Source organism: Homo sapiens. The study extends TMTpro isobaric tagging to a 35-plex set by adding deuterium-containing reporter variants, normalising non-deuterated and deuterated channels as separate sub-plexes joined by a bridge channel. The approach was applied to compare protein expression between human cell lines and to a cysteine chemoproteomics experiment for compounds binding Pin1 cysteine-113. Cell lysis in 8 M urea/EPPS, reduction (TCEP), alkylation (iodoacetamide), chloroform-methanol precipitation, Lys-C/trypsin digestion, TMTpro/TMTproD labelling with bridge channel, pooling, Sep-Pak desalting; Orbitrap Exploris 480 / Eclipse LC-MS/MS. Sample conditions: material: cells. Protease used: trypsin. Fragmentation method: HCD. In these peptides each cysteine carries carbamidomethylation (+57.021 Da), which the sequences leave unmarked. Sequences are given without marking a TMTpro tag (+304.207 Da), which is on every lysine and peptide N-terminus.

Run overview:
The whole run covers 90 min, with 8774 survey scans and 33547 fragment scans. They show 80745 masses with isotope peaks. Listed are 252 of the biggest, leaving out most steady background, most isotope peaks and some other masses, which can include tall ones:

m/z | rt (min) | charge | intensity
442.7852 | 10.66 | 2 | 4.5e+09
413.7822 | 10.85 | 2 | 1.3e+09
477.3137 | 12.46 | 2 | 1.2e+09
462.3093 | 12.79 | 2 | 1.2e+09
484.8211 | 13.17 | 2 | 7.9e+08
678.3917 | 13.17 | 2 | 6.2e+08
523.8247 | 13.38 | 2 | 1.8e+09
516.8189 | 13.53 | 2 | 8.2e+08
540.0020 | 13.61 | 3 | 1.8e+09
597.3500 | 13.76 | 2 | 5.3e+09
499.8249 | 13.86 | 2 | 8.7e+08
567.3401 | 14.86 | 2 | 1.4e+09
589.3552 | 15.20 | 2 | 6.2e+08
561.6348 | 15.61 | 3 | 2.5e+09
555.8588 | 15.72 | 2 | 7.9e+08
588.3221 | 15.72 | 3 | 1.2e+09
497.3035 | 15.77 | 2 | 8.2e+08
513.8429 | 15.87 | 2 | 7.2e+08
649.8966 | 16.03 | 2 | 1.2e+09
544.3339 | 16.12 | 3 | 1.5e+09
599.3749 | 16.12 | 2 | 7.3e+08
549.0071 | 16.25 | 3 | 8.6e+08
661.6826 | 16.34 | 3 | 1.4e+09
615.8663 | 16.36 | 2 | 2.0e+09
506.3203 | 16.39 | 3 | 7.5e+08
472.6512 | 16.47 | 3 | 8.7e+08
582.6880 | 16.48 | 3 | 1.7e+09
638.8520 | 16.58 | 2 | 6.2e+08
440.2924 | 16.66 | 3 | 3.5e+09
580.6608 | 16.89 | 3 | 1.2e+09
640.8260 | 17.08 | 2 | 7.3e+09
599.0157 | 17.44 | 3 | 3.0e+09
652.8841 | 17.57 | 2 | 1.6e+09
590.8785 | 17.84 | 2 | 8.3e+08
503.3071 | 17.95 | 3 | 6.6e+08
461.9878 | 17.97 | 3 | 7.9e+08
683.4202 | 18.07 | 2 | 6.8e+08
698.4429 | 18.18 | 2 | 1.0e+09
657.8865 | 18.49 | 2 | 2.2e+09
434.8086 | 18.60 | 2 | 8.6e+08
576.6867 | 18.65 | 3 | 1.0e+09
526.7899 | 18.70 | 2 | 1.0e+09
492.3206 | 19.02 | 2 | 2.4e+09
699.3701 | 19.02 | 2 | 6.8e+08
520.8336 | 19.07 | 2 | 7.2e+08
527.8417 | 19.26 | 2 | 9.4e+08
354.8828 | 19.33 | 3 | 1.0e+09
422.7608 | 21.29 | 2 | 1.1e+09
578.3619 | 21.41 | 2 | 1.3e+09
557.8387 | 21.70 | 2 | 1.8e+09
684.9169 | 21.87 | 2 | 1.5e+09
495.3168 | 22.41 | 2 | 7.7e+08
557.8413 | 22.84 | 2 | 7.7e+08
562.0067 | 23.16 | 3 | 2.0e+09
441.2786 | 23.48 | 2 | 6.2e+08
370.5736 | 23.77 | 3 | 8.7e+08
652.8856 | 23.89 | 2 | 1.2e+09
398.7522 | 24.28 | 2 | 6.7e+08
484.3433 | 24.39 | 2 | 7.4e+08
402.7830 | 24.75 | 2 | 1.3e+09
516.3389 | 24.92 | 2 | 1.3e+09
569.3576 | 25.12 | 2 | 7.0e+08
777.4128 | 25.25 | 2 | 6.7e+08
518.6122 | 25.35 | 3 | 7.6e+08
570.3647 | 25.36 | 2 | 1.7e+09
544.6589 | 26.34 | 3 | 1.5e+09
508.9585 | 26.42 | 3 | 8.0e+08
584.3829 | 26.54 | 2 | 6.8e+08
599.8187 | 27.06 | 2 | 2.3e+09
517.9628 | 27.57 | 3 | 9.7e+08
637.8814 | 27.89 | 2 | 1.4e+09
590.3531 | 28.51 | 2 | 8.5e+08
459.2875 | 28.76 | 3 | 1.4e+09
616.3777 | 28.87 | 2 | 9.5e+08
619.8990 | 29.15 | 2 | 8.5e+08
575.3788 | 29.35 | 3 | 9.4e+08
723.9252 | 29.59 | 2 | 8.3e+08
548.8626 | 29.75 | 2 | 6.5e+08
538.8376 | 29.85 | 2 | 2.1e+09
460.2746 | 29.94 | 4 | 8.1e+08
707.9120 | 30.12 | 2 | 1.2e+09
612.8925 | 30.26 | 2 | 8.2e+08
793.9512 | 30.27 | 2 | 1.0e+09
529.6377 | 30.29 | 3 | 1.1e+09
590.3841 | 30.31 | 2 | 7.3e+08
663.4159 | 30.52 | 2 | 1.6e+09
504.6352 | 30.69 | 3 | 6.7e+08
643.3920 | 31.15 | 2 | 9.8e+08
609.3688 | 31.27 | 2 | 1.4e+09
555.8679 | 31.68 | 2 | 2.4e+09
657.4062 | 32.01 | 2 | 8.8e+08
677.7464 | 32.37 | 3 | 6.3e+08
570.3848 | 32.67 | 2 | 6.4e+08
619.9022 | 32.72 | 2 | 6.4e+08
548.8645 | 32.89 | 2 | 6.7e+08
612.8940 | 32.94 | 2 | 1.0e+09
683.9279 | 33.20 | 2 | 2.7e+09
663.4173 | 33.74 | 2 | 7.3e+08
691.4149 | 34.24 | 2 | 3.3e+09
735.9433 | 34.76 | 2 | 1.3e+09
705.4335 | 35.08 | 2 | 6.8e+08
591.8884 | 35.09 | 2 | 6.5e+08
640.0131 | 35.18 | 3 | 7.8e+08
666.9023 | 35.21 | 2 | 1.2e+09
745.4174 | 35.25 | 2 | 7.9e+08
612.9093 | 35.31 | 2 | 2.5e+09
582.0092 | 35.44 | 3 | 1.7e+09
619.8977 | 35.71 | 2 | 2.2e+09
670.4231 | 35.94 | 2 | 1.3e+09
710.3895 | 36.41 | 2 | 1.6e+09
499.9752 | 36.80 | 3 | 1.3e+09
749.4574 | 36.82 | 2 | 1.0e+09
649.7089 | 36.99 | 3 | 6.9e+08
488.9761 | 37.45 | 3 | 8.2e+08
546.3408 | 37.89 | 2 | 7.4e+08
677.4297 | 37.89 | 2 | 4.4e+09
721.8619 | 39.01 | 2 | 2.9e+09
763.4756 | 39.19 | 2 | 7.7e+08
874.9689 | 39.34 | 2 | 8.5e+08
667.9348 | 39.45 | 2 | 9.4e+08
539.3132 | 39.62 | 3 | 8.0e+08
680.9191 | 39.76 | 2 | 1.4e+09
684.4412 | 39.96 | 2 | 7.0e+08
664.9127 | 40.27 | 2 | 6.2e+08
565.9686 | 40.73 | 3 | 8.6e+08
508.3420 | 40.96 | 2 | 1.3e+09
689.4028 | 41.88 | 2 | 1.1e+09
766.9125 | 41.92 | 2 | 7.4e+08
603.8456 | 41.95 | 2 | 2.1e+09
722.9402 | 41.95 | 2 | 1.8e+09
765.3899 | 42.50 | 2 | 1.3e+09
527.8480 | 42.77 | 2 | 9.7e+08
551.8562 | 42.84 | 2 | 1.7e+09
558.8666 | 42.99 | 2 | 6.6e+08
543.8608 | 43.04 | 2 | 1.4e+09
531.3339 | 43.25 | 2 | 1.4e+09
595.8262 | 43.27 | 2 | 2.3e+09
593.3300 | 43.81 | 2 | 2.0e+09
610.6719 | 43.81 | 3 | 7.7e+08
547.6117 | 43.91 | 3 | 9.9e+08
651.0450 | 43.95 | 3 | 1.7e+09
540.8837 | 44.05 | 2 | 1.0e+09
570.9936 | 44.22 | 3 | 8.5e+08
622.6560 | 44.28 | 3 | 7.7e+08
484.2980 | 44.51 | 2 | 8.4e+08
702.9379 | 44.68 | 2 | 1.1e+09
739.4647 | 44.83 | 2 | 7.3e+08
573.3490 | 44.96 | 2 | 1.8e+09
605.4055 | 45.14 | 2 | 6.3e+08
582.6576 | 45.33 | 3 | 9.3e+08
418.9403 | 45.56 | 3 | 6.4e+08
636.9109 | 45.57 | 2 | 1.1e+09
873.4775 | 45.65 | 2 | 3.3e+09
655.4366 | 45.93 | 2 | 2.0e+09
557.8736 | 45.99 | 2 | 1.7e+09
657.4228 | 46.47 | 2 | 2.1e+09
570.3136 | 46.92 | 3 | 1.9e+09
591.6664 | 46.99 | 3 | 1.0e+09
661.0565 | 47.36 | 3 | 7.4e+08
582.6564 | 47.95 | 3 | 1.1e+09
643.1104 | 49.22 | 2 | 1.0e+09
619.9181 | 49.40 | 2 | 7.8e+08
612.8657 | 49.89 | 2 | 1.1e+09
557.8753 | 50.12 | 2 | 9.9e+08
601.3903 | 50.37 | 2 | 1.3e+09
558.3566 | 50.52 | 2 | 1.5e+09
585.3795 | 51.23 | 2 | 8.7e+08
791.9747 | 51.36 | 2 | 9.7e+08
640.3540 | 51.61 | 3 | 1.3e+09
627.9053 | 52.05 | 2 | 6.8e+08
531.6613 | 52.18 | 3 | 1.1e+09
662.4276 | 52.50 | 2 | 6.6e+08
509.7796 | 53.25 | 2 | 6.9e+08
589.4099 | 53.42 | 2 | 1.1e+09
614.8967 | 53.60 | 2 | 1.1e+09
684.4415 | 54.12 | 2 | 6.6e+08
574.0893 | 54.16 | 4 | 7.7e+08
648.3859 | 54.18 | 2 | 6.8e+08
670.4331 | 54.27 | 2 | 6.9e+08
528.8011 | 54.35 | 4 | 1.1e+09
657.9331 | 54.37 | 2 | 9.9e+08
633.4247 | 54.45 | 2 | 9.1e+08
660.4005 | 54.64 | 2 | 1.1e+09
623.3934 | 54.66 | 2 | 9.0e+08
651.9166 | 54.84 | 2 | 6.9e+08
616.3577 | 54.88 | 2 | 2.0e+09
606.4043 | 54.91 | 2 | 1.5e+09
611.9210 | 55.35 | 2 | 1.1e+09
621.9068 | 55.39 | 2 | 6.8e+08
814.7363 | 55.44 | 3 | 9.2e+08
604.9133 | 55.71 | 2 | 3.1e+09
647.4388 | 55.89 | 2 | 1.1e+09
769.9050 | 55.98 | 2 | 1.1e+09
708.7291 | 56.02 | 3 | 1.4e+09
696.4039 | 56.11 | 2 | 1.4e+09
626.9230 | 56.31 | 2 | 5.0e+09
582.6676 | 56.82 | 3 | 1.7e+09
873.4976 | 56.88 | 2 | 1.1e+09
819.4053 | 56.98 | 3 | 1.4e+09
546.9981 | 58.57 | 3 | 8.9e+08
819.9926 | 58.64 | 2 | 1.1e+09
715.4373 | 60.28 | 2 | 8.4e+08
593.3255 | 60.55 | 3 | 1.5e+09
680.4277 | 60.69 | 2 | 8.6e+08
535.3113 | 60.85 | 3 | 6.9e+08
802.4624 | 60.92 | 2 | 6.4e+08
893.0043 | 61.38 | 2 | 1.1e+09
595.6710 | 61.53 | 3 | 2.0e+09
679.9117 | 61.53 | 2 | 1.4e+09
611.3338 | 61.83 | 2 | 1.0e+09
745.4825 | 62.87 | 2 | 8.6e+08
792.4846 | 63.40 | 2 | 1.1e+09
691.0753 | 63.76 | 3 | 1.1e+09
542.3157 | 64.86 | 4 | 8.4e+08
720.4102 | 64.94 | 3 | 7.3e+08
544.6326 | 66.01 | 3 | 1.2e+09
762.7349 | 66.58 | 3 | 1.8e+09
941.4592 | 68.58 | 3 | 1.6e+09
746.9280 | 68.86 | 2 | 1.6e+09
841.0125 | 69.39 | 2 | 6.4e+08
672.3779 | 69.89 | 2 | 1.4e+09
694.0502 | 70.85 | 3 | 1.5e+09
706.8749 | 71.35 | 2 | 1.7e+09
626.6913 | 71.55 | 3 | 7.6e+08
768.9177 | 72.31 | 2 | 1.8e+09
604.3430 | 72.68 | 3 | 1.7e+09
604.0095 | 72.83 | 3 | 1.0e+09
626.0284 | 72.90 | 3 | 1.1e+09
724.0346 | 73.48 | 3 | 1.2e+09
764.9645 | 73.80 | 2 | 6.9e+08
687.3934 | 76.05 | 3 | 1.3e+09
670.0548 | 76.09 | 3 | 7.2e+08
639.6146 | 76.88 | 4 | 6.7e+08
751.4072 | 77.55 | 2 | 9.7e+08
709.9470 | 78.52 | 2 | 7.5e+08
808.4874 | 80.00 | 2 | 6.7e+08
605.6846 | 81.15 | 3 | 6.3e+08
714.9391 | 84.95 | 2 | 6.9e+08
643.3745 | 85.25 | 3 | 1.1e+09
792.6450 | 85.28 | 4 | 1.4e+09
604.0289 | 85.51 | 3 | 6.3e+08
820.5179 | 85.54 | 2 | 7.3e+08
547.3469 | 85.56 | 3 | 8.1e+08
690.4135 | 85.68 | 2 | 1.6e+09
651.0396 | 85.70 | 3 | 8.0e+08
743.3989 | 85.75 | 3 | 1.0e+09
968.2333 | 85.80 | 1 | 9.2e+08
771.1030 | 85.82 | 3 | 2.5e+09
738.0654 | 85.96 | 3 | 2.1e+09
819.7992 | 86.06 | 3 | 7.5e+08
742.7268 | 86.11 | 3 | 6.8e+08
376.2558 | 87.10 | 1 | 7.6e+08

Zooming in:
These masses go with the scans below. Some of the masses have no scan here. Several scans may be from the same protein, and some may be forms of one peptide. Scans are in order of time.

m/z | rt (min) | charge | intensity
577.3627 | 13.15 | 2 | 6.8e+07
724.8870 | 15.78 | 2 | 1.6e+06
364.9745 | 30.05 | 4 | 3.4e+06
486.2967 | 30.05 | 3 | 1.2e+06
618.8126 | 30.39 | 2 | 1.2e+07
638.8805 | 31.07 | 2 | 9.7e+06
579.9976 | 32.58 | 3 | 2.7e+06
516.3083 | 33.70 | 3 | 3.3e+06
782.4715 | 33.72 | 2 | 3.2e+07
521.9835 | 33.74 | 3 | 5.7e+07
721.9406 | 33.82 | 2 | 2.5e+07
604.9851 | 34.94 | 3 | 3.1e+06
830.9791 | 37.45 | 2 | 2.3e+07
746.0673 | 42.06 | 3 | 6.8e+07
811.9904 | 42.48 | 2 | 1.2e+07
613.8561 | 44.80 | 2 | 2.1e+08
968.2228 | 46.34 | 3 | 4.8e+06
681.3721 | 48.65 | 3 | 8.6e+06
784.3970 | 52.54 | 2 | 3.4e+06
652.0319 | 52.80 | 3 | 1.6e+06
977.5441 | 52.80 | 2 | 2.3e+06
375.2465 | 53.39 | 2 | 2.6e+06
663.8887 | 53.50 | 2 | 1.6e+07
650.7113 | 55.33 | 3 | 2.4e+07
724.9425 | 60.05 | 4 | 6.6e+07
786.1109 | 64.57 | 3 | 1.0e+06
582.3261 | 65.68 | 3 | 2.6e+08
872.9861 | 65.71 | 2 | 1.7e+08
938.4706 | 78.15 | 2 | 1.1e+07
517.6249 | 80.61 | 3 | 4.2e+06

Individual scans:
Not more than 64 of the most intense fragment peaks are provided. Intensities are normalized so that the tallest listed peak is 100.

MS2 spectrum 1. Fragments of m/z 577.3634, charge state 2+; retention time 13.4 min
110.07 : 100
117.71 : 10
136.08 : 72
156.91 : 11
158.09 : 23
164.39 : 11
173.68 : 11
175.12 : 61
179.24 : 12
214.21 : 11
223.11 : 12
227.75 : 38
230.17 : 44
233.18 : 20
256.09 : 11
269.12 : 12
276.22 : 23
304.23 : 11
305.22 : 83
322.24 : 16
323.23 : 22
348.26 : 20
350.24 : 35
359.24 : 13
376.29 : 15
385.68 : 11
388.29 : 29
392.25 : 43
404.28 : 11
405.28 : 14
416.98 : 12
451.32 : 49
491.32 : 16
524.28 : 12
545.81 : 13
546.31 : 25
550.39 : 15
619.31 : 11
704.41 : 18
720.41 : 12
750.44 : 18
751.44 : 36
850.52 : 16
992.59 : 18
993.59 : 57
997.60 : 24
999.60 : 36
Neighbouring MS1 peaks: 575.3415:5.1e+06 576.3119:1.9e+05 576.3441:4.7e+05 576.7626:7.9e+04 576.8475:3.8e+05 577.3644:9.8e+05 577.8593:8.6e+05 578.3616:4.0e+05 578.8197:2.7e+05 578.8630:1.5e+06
Peptide: no peptide assigned

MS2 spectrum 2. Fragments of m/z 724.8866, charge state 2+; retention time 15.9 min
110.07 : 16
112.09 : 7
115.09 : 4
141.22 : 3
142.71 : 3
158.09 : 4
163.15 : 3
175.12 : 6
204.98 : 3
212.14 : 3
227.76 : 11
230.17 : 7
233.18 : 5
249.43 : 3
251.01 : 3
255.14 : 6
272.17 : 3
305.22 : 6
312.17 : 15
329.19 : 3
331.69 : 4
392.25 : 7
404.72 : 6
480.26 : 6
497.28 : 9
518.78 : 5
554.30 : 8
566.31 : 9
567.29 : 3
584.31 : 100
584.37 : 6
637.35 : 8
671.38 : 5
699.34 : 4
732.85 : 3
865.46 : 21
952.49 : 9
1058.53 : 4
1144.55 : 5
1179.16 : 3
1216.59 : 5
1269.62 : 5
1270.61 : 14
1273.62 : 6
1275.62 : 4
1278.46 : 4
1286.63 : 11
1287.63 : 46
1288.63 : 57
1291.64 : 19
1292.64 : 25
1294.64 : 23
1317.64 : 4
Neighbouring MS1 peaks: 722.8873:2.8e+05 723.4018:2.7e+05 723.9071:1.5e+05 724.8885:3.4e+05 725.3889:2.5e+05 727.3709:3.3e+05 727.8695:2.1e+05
Peptide: SSSALDSPAGPR
Assignment confidence: 99%
Labelled peaks: [(584.31, "y6"), (865.46, "b6"), (312.17, "y3-NH3"), (952.49, "b7"), (497.28, "y5"), (566.31, "b3"), (637.35, "b4"), (392.25, "b1"), (112.09, "R-NH3 immonium"), (480.26, "y5-NH3"), (175.12, "y1"), (255.14, "y2-NH3"), (305.22, "whole tag"), (158.09, "y1-NH3"), (699.34, "y7"), (272.17, "y2"), (329.19, "y3"), (567.29, "y6-NH3")]

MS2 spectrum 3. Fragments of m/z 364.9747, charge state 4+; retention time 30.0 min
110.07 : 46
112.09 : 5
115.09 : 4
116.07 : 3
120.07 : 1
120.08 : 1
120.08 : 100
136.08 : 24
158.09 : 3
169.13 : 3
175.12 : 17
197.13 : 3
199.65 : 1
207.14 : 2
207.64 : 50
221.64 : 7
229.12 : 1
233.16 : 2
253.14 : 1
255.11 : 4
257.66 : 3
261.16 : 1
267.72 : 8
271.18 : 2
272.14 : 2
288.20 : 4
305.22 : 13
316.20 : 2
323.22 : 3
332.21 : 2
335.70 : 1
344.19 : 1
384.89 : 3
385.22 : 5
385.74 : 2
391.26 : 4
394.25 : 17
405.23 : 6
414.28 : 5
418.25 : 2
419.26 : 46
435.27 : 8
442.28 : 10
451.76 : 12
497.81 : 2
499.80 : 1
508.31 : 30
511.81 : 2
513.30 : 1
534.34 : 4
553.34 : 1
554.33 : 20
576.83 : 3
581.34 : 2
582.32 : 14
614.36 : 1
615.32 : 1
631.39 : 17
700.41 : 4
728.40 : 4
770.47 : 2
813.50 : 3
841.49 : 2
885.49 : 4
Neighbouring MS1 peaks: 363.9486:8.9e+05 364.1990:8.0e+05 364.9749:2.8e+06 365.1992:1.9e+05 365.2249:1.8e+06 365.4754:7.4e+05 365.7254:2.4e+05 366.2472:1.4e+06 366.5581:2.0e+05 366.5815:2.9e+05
Peptide: HLDRPVFLR
Assignment confidence: 99%
Labelled peaks: [(120.08, "F immonium"), (110.07, "H immonium"), (508.31, "y8++"), (631.39, "y5"), (175.12, "y1"), (394.25, "y6++"), (305.22, "whole tag"), (451.76, "y7++"), (442.28, "b1"), (435.27, "y3"), (221.64, "b1++"), (405.23, "b4-NH3++"), (385.22, "int LDR"), (414.28, "a1"), (112.09, "R-NH3 immonium"), (885.49, "y7-NH3"), (534.34, "y4"), (288.20, "y2"), (158.09, "y1-NH3"), (576.83, "b7-NH3++"), (197.13, "int PV"), (169.13, "int PV-CO"), (271.18, "y2-NH3"), (385.74, "y6-NH3++"), (770.47, "y6-NH3"), (418.25, "y3-NH3"), (233.16, "int FL-CO"), (511.81, "b6++"), (316.20, "y5++"), (272.14, "int DR"), (344.19, "int PVF"), (614.36, "y5-NH3"), (335.70, "b3++"), (229.12, "int LD"), (261.16, "int FL")]

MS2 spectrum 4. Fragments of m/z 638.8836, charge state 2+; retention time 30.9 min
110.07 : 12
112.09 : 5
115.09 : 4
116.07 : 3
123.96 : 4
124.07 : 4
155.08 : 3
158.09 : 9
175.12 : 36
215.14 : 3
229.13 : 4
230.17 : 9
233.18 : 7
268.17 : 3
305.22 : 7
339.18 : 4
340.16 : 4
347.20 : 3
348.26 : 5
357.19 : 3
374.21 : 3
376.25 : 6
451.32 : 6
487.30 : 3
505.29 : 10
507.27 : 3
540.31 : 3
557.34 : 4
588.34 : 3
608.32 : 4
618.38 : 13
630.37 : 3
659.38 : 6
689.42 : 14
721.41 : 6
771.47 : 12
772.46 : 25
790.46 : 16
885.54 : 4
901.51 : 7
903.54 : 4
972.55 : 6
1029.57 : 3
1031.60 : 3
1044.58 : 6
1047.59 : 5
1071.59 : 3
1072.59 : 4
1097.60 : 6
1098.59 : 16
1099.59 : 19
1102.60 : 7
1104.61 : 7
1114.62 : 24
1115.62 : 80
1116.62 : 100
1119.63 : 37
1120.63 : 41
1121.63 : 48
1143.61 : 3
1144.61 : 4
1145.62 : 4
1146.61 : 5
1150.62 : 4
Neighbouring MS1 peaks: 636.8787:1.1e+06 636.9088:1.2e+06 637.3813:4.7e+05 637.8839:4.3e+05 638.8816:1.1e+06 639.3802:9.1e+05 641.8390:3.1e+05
Peptide: AELATLQAR
Assignment confidence: 99%
Labelled peaks: [(175.12, "y1"), (772.46, "y7"), (790.46, "b5"), (689.42, "b4"), (618.38, "b3"), (505.29, "b2"), (158.09, "y1-NH3"), (305.22, "whole tag"), (901.51, "y8"), (376.25, "b1"), (659.38, "y6"), (112.09, "R-NH3 immonium"), (348.26, "a1"), (885.54, "b6-H2O"), (229.13, "y2-NH3"), (903.54, "b6"), (588.34, "y5"), (357.19, "y3-NH3"), (487.30, "y4"), (374.21, "y3")]
Further peaks fit a co-eluting peptide: SDTLPLATR, 2+, precursor 639.37. Ions: y3 347.20, b2 507.27, y5 557.34, b3 608.32, b4 721.41, y7 771.47

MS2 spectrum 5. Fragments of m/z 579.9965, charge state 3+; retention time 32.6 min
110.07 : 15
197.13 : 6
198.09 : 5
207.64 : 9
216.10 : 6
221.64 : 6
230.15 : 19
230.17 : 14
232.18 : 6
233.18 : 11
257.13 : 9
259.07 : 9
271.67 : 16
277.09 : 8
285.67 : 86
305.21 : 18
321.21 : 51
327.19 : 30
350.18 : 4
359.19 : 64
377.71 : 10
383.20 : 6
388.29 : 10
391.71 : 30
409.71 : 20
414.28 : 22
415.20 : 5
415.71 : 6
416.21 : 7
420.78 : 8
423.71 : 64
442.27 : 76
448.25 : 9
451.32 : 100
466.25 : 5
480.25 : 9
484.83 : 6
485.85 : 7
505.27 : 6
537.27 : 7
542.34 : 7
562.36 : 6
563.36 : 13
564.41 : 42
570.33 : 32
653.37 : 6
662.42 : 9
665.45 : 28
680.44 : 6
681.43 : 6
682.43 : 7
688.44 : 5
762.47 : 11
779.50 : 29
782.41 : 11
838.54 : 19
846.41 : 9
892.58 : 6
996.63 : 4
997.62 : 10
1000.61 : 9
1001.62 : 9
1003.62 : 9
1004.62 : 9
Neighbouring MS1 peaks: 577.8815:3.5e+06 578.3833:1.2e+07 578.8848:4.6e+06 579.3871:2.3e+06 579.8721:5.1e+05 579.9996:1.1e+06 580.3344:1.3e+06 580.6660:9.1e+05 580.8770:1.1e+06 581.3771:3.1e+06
Peptide: HQM(ox)ELNTLK
Assignment confidence: 99%
Labelled peaks: [(451.32, "y1"), (285.67, "b2++"), (442.27, "b1"), (423.71, "b4++"), (359.19, "b3++"), (564.41, "y2"), (570.33, "b2"), (779.50, "y4"), (665.45, "y3"), (414.28, "a1"), (305.21, "whole tag"), (110.07, "H immonium"), (762.47, "y4-NH3"), (782.41, "b4-CH4SO"), (1004.62, "y6-H2O isotope"), (480.25, "b5++"), (1003.62, "y6-H2O"), (846.41, "b4"), (259.07, "int M(ox)E-H2O"), (277.09, "int M(ox)E"), (542.34, "a2"), (537.27, "b6++"), (892.58, "y5"), (221.64, "b1++"), (216.10, "int NT"), (653.37, "b3-CH4SO"), (415.20, "b4-NH3++"), (198.09, "int NT-H2O"), (350.18, "b3-H2O++")]

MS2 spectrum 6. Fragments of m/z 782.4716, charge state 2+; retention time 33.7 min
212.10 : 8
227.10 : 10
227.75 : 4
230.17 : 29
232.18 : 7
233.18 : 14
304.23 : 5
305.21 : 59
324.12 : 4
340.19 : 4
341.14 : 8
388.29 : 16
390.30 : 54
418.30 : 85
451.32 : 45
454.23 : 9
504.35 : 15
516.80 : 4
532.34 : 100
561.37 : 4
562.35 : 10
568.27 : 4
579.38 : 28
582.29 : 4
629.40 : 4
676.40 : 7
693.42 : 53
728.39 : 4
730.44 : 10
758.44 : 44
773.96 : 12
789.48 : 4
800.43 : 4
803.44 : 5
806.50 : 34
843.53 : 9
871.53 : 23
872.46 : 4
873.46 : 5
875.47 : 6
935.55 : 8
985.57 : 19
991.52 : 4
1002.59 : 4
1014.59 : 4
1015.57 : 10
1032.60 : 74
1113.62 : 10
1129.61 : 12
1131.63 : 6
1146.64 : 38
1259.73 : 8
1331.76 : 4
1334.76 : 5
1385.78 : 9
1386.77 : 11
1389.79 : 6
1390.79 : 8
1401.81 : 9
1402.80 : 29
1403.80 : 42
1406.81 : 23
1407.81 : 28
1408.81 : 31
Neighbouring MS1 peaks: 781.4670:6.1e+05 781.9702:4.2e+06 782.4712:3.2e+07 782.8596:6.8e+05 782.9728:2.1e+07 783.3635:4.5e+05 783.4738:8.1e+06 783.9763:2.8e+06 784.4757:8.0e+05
Peptide: INPELNQK
Assignment confidence: 99%
Labelled peaks: [(532.34, "b2"), (418.30, "b1"), (1032.60, "y6"), (305.21, "whole tag"), (390.30, "a1"), (693.42, "y3"), (451.32, "y1"), (758.44, "b4"), (1146.64, "y7"), (806.50, "y4"), (579.38, "y2"), (871.53, "b5"), (985.57, "b6"), (504.35, "a2"), (773.96, "p-NH3++"), (1129.61, "y7-NH3"), (227.10, "int PE"), (1113.62, "b7"), (1015.57, "y6-NH3"), (730.44, "a4"), (562.35, "y2-NH3"), (843.53, "a5"), (454.23, "int NPEL"), (935.55, "y5"), (212.10, "int NP"), (341.14, "int NPE"), (676.40, "y3-NH3"), (629.40, "b3"), (561.37, "y2-H2O"), (1014.59, "y6-H2O"), (789.48, "y4-NH3"), (582.29, "int PELNQ"), (340.19, "int PEL"), (516.80, "y6++")]

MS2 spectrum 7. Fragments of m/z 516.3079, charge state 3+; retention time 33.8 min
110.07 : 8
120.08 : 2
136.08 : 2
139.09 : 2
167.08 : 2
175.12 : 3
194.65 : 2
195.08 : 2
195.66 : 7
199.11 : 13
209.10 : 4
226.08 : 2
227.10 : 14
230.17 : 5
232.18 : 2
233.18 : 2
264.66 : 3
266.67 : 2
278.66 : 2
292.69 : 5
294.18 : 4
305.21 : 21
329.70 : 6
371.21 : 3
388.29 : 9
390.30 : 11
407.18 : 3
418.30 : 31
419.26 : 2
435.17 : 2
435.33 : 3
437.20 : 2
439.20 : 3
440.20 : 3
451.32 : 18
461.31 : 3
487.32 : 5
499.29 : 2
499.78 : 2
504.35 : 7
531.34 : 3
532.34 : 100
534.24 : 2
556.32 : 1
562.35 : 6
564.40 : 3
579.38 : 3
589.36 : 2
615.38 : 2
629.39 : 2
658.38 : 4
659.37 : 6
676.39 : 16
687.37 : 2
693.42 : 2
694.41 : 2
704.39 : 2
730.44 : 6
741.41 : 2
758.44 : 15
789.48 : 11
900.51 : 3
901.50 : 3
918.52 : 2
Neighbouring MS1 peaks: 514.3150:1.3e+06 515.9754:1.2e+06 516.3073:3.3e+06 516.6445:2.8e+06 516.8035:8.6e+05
Peptide: unknown

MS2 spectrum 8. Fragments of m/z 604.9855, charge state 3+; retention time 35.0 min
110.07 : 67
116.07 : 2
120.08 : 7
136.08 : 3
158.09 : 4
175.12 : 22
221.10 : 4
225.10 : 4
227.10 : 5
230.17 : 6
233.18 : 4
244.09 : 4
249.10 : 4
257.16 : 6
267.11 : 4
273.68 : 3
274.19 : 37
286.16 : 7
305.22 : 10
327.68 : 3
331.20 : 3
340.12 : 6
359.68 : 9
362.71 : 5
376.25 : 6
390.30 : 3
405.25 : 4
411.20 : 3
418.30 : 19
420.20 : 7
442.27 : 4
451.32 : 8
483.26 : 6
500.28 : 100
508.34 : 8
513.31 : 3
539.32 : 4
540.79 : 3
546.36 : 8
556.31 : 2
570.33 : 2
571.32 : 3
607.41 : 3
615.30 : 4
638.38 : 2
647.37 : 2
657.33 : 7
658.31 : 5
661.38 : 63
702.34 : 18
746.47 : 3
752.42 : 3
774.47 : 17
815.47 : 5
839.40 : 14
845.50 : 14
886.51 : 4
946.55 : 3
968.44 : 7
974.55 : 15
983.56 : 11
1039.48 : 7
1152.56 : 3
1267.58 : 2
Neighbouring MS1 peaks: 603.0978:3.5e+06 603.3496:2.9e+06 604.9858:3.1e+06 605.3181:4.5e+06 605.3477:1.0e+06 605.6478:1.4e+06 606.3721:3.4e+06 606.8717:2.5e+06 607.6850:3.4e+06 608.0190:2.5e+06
Peptide: LQDLAEHSDPEVR
Assignment confidence: 99%
Labelled peaks: [(500.28, "y4"), (110.07, "H immonium"), (661.38, "b3"), (274.19, "y2"), (175.12, "y1"), (418.30, "b1"), (702.34, "y6"), (774.47, "b4"), (974.55, "b6"), (845.50, "b5"), (839.40, "y7"), (305.22, "whole tag"), (546.36, "b2"), (1039.48, "y9"), (420.20, "y7++"), (968.44, "y8"), (657.33, "b9++"), (340.12, "int HSD"), (483.26, "y4-NH3"), (257.16, "y2-NH3"), (227.10, "int PE"), (267.11, "int EH"), (158.09, "y1-NH3"), (615.30, "y5"), (249.10, "int EH-H2O"), (244.09, "int QD"), (225.10, "int HS"), (390.30, "a1"), (411.20, "y7-H2O++"), (746.47, "a4"), (946.55, "a6"), (1152.56, "y10"), (1267.58, "y11"), (556.31, "b7++")]

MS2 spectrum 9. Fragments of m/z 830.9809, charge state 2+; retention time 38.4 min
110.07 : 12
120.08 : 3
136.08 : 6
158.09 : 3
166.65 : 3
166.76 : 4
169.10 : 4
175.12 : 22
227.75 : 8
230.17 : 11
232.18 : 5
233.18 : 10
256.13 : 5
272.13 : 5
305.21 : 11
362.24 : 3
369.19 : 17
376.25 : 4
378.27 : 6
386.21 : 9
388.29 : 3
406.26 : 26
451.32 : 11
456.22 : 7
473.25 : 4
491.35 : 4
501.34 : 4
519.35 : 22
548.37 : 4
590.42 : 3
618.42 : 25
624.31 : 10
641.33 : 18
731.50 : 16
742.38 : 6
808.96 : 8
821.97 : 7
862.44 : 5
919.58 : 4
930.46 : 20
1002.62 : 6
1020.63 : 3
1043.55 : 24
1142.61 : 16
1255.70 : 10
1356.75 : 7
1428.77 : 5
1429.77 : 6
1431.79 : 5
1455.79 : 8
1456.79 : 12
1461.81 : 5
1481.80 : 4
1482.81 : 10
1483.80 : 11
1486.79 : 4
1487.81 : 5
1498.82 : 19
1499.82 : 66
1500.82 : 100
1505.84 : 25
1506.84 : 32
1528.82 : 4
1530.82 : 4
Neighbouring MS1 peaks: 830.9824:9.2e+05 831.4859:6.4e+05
Peptide: TLVITSTPASPNR
Assignment confidence: 99%
Labelled peaks: [(406.26, "b1"), (618.42, "b3"), (1043.55, "y10"), (519.35, "b2"), (175.12, "y1"), (930.46, "y9"), (641.33, "y6"), (369.19, "y3-NH3"), (731.50, "b4"), (1142.61, "y11"), (305.21, "whole tag"), (1255.70, "y12"), (624.31, "y6-NH3"), (386.21, "y3"), (456.22, "y4-NH3"), (821.97, "p-H2O++"), (742.38, "y7"), (378.27, "a1"), (1002.62, "b7-H2O"), (256.13, "int PAS"), (272.13, "y2-NH3"), (501.34, "b2-H2O"), (473.25, "y4"), (919.58, "b6"), (491.35, "a2"), (1020.63, "b7"), (590.42, "a3"), (158.09, "y1-NH3")]

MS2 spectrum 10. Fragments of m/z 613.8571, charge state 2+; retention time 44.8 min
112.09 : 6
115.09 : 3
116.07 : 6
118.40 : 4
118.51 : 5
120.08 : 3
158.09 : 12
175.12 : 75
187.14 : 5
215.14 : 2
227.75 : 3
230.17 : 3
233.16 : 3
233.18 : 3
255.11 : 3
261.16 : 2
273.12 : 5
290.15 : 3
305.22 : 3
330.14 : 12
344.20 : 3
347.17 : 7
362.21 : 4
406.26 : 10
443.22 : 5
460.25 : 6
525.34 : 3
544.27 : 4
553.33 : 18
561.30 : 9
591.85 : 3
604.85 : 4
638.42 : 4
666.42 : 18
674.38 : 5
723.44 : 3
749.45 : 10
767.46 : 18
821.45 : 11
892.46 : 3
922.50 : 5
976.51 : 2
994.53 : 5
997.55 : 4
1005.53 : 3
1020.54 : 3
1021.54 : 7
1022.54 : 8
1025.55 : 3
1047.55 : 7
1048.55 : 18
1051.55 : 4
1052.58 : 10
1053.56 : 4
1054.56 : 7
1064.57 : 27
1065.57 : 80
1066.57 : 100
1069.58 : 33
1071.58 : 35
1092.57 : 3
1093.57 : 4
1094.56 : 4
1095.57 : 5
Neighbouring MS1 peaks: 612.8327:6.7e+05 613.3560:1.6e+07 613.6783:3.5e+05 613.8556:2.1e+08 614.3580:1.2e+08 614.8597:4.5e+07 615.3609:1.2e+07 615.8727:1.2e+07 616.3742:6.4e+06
Peptide: TFITIGDR
Assignment confidence: 99%
Labelled peaks: [(175.12, "y1"), (553.33, "b2"), (767.46, "b4"), (666.42, "b3"), (330.14, "y3-NH3"), (158.09, "y1-NH3"), (821.45, "y7"), (749.45, "b4-H2O"), (406.26, "b1"), (1052.58, "b7"), (561.30, "y5"), (347.17, "y3"), (112.09, "R-NH3 immonium"), (460.25, "y4"), (674.38, "y6"), (273.12, "y2-NH3"), (443.22, "y4-NH3"), (544.27, "y5-NH3"), (638.42, "a3"), (362.21, "int FIT"), (604.85, "p-H2O++"), (525.34, "a2"), (344.20, "int FIT-H2O"), (290.15, "y2"), (305.22, "whole tag"), (120.08, "F immonium")]

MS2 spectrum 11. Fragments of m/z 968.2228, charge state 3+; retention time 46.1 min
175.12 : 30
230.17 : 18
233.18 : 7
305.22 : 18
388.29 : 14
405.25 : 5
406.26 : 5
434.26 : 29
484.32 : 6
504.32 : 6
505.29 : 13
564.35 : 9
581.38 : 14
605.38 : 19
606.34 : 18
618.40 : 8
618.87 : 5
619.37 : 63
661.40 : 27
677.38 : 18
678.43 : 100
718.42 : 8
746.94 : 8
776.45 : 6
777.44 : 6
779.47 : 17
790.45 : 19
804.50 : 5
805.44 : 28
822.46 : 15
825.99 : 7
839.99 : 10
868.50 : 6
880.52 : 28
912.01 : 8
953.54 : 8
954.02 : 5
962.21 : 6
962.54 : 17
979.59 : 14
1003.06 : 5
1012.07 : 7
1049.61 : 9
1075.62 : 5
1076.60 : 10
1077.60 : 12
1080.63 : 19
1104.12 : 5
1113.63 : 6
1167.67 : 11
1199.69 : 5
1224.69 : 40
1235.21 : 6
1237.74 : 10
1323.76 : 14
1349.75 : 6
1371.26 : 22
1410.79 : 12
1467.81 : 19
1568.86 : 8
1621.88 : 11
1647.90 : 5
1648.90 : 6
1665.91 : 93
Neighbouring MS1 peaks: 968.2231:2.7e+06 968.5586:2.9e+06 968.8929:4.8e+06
Peptide: EATAQKPTGSVGSTVTTPPPLVR
Assignment confidence: 99%
Labelled peaks: [(678.43, "y6"), (1665.91, "y17"), (619.37, "b6++"), (1224.69, "y12"), (175.12, "y1"), (434.26, "b1"), (805.44, "b5"), (880.52, "y8"), (661.40, "y6-NH3"), (790.45, "b10++"), (1080.63, "y10"), (1467.81, "y15"), (677.38, "b4"), (305.22, "whole tag"), (606.34, "b3"), (779.47, "y7"), (962.54, "b14++"), (581.38, "y5"), (979.59, "y9"), (1323.76, "y13"), (505.29, "b2"), (1410.79, "y14"), (1167.67, "y11"), (839.99, "b11++"), (1237.74, "b6"), (1049.61, "y18++"), (564.35, "y5-NH3"), (718.42, "b8++"), (953.54, "b14-H2O++"), (1568.86, "y16"), (746.94, "b9++"), (912.01, "b13++"), (1012.07, "b15++"), (868.50, "b12++"), (1113.63, "y19++"), (504.32, "int PPPLV"), (1648.90, "y17-NH3"), (1235.21, "y22++"), (484.32, "y4"), (777.44, "a5"), (962.21, "p-H2O+++"), (1104.12, "b17-H2O++"), (1647.90, "y17-H2O"), (405.25, "int PPPL"), (1003.06, "b15-H2O++"), (1199.69, "y21++"), (954.02, "b14-NH3++"), (406.26, "a1")]

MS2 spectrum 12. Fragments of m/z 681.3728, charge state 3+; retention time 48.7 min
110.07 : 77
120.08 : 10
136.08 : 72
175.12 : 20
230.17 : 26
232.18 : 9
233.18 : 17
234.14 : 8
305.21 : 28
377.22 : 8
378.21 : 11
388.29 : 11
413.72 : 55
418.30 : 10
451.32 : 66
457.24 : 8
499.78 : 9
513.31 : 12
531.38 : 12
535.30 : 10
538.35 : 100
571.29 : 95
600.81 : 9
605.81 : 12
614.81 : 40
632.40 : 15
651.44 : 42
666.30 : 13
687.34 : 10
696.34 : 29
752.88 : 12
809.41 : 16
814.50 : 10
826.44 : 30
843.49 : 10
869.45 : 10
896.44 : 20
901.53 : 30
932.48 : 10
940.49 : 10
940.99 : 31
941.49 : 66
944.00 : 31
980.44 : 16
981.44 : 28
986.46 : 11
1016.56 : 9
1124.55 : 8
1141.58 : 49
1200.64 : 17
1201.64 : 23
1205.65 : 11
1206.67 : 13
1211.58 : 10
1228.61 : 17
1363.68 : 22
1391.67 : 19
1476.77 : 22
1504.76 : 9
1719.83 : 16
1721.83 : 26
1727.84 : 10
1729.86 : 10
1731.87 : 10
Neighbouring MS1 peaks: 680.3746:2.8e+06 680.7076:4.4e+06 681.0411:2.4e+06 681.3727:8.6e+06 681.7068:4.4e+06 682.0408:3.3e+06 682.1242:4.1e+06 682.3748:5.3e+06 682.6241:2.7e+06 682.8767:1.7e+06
Peptide: SRYDSIDSYLSK
Assignment confidence: 99%
Labelled peaks: [(538.35, "y2"), (571.29, "b7++"), (136.08, "Y immonium"), (451.32, "y1"), (413.72, "b4++"), (1141.58, "b7"), (651.44, "y3"), (614.81, "b8++"), (901.53, "y5"), (826.44, "b4"), (696.34, "b9++"), (305.21, "whole tag"), (1363.68, "a9"), (1476.77, "y10-H2O"), (896.44, "b5-NH3"), (1391.67, "b9"), (1228.61, "b8"), (809.41, "b4-NH3"), (605.81, "b8-H2O++"), (752.88, "b10++"), (814.50, "y4"), (1211.58, "b8-NH3"), (687.34, "b9-H2O++"), (1016.56, "y6"), (1504.76, "b10"), (1124.55, "b7-NH3"), (457.24, "b5++")]

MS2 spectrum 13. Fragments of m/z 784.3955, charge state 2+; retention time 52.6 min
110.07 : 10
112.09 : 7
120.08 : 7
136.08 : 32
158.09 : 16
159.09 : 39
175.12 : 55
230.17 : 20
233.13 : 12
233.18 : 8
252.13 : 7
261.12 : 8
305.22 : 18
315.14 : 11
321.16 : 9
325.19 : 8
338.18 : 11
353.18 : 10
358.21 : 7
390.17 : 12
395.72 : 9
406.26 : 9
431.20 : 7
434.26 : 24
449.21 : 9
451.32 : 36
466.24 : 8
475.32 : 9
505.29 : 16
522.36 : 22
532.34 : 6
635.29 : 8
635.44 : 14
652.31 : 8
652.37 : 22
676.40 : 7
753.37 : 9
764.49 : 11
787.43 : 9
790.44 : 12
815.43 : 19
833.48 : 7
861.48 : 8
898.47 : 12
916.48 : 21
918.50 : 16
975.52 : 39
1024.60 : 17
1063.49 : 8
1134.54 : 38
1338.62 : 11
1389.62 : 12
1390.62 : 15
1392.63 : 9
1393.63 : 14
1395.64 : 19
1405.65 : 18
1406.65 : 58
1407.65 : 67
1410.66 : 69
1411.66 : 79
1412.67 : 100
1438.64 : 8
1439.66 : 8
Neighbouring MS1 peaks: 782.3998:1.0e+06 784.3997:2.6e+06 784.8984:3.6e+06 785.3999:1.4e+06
Peptide: EAFYTWQYR
Assignment confidence: 99%
Labelled peaks: [(175.12, "y1"), (159.09, "W immonium"), (1134.54, "y8"), (136.08, "Y immonium"), (434.26, "b1"), (916.48, "b5"), (815.43, "b4"), (305.22, "whole tag"), (505.29, "b2"), (158.09, "y1-NH3"), (898.47, "b5-H2O"), (338.18, "y2"), (449.21, "y3-NH3"), (787.43, "a4"), (753.37, "y5"), (321.16, "y2-NH3"), (406.26, "a1"), (635.29, "y4-NH3"), (466.24, "y3"), (652.31, "y4"), (1063.49, "y7"), (112.09, "R-NH3 immonium"), (120.08, "F immonium")]

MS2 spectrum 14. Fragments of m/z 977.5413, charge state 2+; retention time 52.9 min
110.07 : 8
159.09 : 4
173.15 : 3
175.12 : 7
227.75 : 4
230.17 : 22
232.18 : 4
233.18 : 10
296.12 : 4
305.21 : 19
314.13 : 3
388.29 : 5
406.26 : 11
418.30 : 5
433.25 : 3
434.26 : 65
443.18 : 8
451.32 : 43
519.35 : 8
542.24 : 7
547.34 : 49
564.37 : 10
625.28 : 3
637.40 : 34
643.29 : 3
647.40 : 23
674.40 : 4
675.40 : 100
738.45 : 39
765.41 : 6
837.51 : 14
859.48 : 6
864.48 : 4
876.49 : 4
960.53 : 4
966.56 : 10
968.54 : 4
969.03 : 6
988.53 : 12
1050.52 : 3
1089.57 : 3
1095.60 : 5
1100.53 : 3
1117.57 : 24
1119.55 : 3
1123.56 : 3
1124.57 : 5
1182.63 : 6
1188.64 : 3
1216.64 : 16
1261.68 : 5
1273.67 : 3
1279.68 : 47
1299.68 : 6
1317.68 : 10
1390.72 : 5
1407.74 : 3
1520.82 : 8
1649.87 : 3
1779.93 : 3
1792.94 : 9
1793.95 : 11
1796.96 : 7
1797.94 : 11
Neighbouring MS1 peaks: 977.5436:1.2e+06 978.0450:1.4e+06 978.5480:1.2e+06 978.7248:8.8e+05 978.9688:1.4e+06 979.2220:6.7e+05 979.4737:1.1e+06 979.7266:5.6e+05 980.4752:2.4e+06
Peptide: ELQPSEEVTWK
Assignment confidence: 99%
Labelled peaks: [(675.40, "b3"), (434.26, "b1"), (547.34, "b2"), (1279.68, "y8"), (451.32, "y1"), (738.45, "y3"), (637.40, "y2"), (1117.57, "b7"), (647.40, "a3"), (305.21, "whole tag"), (1216.64, "b8"), (837.51, "y4"), (988.53, "b6"), (406.26, "a1"), (966.56, "y5"), (1317.68, "b9"), (519.35, "a2"), (443.18, "int PSEE"), (1520.82, "y10"), (542.24, "int PSEEV"), (969.03, "p-NH3++"), (1299.68, "b9-H2O"), (1182.63, "y7"), (859.48, "b5"), (1390.72, "y9-NH3"), (1095.60, "y6"), (1261.68, "y8-H2O"), (159.09, "W immonium"), (968.54, "p-H2O++"), (296.12, "int PSE-H2O"), (960.53, "a6"), (1100.53, "b7-NH3"), (1089.57, "a7"), (1407.74, "y9"), (643.29, "int PSEEVT"), (314.13, "int PSE"), (1188.64, "a8")]

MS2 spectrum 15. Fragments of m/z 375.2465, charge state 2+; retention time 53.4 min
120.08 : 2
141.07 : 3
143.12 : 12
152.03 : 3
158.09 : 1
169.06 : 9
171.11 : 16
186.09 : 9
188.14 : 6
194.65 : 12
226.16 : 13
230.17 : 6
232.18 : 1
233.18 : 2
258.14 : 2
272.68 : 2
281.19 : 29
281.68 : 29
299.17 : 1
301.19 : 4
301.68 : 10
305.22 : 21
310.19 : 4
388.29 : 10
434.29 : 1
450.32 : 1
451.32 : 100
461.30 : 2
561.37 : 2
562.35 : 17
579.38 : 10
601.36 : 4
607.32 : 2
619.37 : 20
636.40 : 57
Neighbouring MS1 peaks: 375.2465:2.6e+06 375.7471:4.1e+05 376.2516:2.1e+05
Peptide: no confident match

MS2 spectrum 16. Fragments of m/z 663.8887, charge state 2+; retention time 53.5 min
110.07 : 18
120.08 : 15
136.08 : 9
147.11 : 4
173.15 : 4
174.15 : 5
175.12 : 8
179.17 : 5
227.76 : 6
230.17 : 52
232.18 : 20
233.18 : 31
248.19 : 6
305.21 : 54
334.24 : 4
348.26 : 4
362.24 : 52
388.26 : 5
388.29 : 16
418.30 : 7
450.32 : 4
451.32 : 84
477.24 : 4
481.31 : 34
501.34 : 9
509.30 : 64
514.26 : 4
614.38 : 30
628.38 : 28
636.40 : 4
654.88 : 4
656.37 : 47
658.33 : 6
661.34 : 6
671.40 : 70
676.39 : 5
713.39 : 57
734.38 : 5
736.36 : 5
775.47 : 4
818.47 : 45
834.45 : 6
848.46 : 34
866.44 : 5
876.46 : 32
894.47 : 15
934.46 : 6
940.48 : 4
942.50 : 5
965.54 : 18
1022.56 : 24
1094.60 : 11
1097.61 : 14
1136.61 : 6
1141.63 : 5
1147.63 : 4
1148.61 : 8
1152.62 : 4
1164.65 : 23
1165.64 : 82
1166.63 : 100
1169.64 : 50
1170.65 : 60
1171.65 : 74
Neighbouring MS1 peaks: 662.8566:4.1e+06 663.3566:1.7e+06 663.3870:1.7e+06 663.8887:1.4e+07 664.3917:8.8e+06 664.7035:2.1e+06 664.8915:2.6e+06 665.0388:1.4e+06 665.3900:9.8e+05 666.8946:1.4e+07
Peptide: no reliable match

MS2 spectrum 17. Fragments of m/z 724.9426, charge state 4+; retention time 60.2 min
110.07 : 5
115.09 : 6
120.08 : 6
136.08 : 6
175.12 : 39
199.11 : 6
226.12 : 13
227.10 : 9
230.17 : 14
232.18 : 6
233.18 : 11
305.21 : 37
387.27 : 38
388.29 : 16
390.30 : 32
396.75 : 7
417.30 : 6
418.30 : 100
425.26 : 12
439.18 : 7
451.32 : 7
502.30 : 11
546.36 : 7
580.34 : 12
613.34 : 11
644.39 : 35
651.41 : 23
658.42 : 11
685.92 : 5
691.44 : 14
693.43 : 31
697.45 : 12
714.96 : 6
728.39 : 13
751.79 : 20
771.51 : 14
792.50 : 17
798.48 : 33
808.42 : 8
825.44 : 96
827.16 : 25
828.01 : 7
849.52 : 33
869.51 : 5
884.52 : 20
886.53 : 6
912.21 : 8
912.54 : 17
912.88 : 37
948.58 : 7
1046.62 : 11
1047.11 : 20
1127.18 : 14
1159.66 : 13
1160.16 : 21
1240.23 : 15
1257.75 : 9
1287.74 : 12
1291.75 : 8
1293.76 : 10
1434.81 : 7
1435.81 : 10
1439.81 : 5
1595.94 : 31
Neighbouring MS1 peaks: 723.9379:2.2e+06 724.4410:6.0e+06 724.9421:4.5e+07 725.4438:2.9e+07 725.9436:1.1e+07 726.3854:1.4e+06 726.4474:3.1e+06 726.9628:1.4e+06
Peptide: IPEPQKPQLKPPEDIVR
Assignment confidence: 99%
Labelled peaks: [(418.30, "b1"), (825.44, "y7"), (175.12, "y1"), (387.27, "y3"), (305.21, "whole tag"), (644.39, "b3"), (798.48, "y11++"), (390.30, "a1"), (1595.94, "y11"), (827.16, "y16+++"), (651.41, "b6++"), (751.79, "y14+++"), (884.52, "int PEPQK"), (1240.23, "y16++"), (1127.18, "y14++"), (691.44, "b10+++"), (771.51, "int KPQL"), (728.39, "y6"), (226.12, "int PQ"), (502.30, "y4"), (658.42, "int PQK"), (1257.75, "y8"), (227.10, "int PE"), (808.42, "y7-NH3"), (439.18, "int PPED"), (199.11, "int PE-CO"), (869.51, "b5"), (685.92, "y9++")]

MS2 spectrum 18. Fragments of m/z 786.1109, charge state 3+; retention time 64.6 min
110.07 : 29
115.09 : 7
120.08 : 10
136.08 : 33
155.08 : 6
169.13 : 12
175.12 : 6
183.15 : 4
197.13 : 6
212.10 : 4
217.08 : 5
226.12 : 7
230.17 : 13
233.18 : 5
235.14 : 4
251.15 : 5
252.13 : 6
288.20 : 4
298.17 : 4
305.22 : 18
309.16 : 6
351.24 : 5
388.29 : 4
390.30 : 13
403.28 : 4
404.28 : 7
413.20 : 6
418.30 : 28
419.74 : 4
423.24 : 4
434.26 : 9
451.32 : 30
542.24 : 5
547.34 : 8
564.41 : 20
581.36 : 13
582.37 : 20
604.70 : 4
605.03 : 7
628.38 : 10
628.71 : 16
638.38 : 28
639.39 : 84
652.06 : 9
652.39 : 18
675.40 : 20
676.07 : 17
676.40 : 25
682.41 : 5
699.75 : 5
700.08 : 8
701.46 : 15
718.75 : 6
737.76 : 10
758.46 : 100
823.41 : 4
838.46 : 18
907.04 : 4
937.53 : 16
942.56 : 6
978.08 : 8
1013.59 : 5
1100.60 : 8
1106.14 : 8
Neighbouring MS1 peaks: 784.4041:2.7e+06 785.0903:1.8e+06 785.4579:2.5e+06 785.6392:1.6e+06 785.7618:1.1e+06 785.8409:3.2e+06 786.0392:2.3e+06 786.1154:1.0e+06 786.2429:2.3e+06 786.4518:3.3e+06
Peptide: ELQYVYVDNNIHLK
Assignment confidence: 99%
Labelled peaks: [(136.08, "Y immonium"), (451.32, "y1"), (110.07, "H immonium"), (675.40, "b3"), (564.41, "y2"), (305.22, "whole tag"), (838.46, "b4"), (937.53, "b5"), (701.46, "y3"), (434.26, "b1"), (547.34, "b2"), (1100.60, "b6"), (351.24, "y3++")]

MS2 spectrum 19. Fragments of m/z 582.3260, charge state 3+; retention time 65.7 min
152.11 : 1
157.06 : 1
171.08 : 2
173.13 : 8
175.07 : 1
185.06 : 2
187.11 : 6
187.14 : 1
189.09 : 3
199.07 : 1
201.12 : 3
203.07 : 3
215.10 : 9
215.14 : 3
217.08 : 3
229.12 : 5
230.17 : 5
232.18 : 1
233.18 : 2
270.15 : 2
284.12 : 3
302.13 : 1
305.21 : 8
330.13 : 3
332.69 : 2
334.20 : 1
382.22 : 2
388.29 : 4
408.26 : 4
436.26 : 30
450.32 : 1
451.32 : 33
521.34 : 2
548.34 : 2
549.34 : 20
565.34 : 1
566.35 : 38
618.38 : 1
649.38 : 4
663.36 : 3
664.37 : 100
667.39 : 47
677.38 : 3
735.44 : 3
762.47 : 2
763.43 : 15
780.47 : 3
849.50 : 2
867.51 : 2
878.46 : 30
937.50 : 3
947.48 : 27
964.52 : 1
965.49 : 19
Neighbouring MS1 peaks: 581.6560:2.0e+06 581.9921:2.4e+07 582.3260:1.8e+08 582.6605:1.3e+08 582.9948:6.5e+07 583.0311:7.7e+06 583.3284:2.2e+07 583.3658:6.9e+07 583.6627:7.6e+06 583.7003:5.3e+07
Peptide: MIDVDSLTDK
Assignment confidence: 99%
Labelled peaks: [(664.37, "b3"), (667.39, "y3"), (566.35, "y2"), (451.32, "y1"), (436.26, "b1"), (878.46, "b5"), (947.48, "b6-H2O"), (549.34, "b2"), (965.49, "b6"), (763.43, "b4"), (215.10, "int DV"), (173.13, "int SL-CO"), (305.21, "whole tag"), (187.11, "int DV-CO"), (229.12, "int ID"), (649.38, "y3-H2O"), (408.26, "a1"), (937.50, "a6"), (284.12, "int VDS-H2O"), (203.07, "int DS"), (330.13, "int DVD"), (735.44, "a4"), (201.12, "int SL"), (217.08, "int TD"), (215.14, "int LT"), (780.47, "y4"), (189.09, "int TD-CO"), (185.06, "int DS-H2O"), (521.34, "a2"), (548.34, "y2-H2O"), (849.50, "y5-H2O"), (762.47, "y4-H2O"), (867.51, "y5"), (175.07, "int DS-CO"), (964.52, "y6-H2O"), (187.14, "int LT-CO"), (334.20, "y3++"), (199.07, "int TD-H2O"), (302.13, "int VDS")]

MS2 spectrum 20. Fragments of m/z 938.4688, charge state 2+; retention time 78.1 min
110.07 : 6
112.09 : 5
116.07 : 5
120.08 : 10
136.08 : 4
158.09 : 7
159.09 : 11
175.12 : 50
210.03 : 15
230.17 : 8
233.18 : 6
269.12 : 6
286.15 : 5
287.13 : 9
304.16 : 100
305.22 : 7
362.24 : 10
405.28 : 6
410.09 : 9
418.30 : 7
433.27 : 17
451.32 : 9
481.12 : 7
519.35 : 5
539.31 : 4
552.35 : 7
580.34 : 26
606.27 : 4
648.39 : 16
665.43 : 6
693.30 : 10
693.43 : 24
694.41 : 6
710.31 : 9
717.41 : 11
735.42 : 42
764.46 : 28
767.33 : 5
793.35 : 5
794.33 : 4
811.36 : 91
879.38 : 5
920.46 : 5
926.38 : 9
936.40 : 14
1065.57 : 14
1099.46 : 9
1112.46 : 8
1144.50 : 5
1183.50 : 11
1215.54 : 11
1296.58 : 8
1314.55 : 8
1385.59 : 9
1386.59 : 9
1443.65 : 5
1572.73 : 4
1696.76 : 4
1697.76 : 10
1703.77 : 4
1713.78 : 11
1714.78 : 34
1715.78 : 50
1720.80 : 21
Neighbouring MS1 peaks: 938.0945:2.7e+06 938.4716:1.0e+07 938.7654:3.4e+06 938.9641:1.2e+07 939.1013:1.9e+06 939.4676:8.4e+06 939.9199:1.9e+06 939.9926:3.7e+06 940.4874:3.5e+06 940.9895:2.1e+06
Peptide: GAFLAWDTGFSDER
Assignment confidence: 99%
Labelled peaks: [(304.16, "y2"), (811.36, "y7"), (175.12, "y1"), (764.46, "b5"), (580.34, "b3"), (693.43, "b4"), (433.27, "b2"), (1065.57, "b7"), (1183.50, "y10"), (159.09, "W immonium"), (362.24, "b1"), (120.08, "F immonium"), (926.38, "y8"), (287.13, "y2-NH3"), (710.31, "y6"), (1112.46, "y9"), (1296.58, "y11"), (552.35, "a3"), (305.22, "whole tag"), (158.09, "y1-NH3"), (665.43, "a4"), (405.28, "a2"), (1443.65, "y12"), (793.35, "y7-H2O"), (286.15, "y2-H2O"), (112.09, "R-NH3 immonium"), (794.33, "y7-NH3")]

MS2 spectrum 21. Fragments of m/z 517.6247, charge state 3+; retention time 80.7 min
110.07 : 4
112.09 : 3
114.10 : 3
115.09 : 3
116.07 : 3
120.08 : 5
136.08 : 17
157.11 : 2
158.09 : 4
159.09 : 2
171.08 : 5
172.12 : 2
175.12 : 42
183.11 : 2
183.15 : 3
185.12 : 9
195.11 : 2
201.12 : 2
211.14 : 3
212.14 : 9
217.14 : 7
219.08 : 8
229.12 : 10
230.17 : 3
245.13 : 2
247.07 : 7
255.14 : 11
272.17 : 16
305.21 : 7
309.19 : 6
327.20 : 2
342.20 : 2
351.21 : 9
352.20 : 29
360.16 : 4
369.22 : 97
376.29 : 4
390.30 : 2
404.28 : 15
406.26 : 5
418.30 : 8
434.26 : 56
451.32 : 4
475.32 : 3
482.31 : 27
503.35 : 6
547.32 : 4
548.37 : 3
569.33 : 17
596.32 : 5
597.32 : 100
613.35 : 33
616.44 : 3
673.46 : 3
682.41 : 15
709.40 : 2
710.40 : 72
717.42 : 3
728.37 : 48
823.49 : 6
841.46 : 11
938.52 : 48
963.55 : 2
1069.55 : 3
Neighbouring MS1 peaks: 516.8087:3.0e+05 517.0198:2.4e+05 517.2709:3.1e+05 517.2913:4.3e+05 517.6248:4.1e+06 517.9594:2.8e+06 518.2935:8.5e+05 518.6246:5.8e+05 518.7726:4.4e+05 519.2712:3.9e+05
Peptide: EYLLDMIPPR
Assignment confidence: 99%
Labelled peaks: [(597.32, "b2"), (369.22, "y3"), (710.40, "b3"), (434.26, "b1"), (728.37, "y6"), (938.52, "b5"), (175.12, "y1"), (613.35, "y5"), (352.20, "y3-NH3"), (482.31, "y4"), (569.33, "a2"), (136.08, "Y immonium"), (272.17, "y2"), (682.41, "a3"), (841.46, "y7"), (255.14, "y2-NH3"), (229.12, "int LD"), (351.21, "y3-H2O"), (185.12, "y3++"), (219.08, "int DM-CO"), (217.14, "int MI-CO"), (247.07, "int DM"), (305.21, "whole tag"), (823.49, "b4"), (406.26, "a1"), (596.32, "y5-NH3"), (360.16, "int LDM"), (158.09, "y1-NH3"), (1069.55, "b6"), (112.09, "R-NH3 immonium"), (183.15, "int IP-CO"), (211.14, "int IP"), (195.11, "int PP"), (342.20, "int LLD"), (157.11, "y1-H2O"), (201.12, "int LD-CO"), (245.13, "int MI")]

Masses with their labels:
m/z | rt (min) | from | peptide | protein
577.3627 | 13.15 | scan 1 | unassigned | -
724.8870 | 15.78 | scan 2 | SSSALDSPAGPR | CEP131
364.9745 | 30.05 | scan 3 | HLDRPVFLR | CDC73
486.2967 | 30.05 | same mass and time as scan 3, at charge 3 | HLDRPVFLR | CDC73
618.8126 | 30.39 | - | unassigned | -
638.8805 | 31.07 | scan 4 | AELATLQAR | CEP131
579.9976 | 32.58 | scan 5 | HQM(ox)ELNTLK | CEP131
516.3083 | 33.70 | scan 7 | unassigned | -
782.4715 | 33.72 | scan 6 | INPELNQK | MAP2K3 (or a close relative)
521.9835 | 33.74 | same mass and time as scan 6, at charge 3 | INPELNQK | MAP2K3 (or a close relative)
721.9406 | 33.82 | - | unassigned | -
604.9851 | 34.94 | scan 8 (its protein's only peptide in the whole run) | LQDLAEHSDPEVR | ARMCX5 (rests on one peptide)
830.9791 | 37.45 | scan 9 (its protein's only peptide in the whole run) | TLVITSTPASPNR | RAB3IL1 (rests on one peptide)
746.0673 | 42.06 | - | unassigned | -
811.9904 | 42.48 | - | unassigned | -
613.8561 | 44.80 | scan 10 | TFITIGDR | MAP2K3
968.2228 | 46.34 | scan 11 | EATAQKPTGSVGSTVTTPPPLVR | GATAD2A
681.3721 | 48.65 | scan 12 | SRYDSIDSYLSK | GCLC
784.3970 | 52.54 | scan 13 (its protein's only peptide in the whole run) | EAFYTWQYR | WDR35 (rests on one peptide)
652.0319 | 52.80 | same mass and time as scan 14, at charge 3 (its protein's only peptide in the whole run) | ELQPSEEVTWK | NDUFB1 (rests on one peptide)
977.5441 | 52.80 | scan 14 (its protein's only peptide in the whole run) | ELQPSEEVTWK | NDUFB1 (rests on one peptide)
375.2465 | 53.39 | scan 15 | unassigned | -
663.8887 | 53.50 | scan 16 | unassigned | -
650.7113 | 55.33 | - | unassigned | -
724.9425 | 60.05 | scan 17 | IPEPQKPQLKPPEDIVR | TJP1
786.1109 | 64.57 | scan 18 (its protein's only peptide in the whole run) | ELQYVYVDNNIHLK | LRRC28 (rests on one peptide)
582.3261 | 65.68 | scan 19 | MIDVDSLTDK | XPNPEP1
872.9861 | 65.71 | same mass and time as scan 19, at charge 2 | MIDVDSLTDK | XPNPEP1
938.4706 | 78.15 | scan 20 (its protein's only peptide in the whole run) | GAFLAWDTGFSDER | CTU2 (rests on one peptide)
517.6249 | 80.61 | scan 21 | EYLLDMIPPR | GATAD2A (or a close relative)

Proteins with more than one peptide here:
- Scans 2, 4 and 5: 3 peptides of Centrosomal protein of 131 kDa (CEP131, Q9UPN4). These scans cover residues 144-155, 851-859 and 1020-1028 of its 1083 residues.
- Scans 6 and 10: 2 peptides of Dual specificity mitogen-activated protein kinase kinase 3 (MAP2K3, P46734). These scans cover residues 48-55 and 236-243 of its 347 residues. 1 of the peptides could also come from a close relative.
- Scans 11 and 21: 2 peptides of Transcriptional repressor p66-alpha (GATAD2A, Q86YP4). These scans cover residues 173-195 and 615-624 of its 633 residues. 1 of the peptides could also come from a close relative.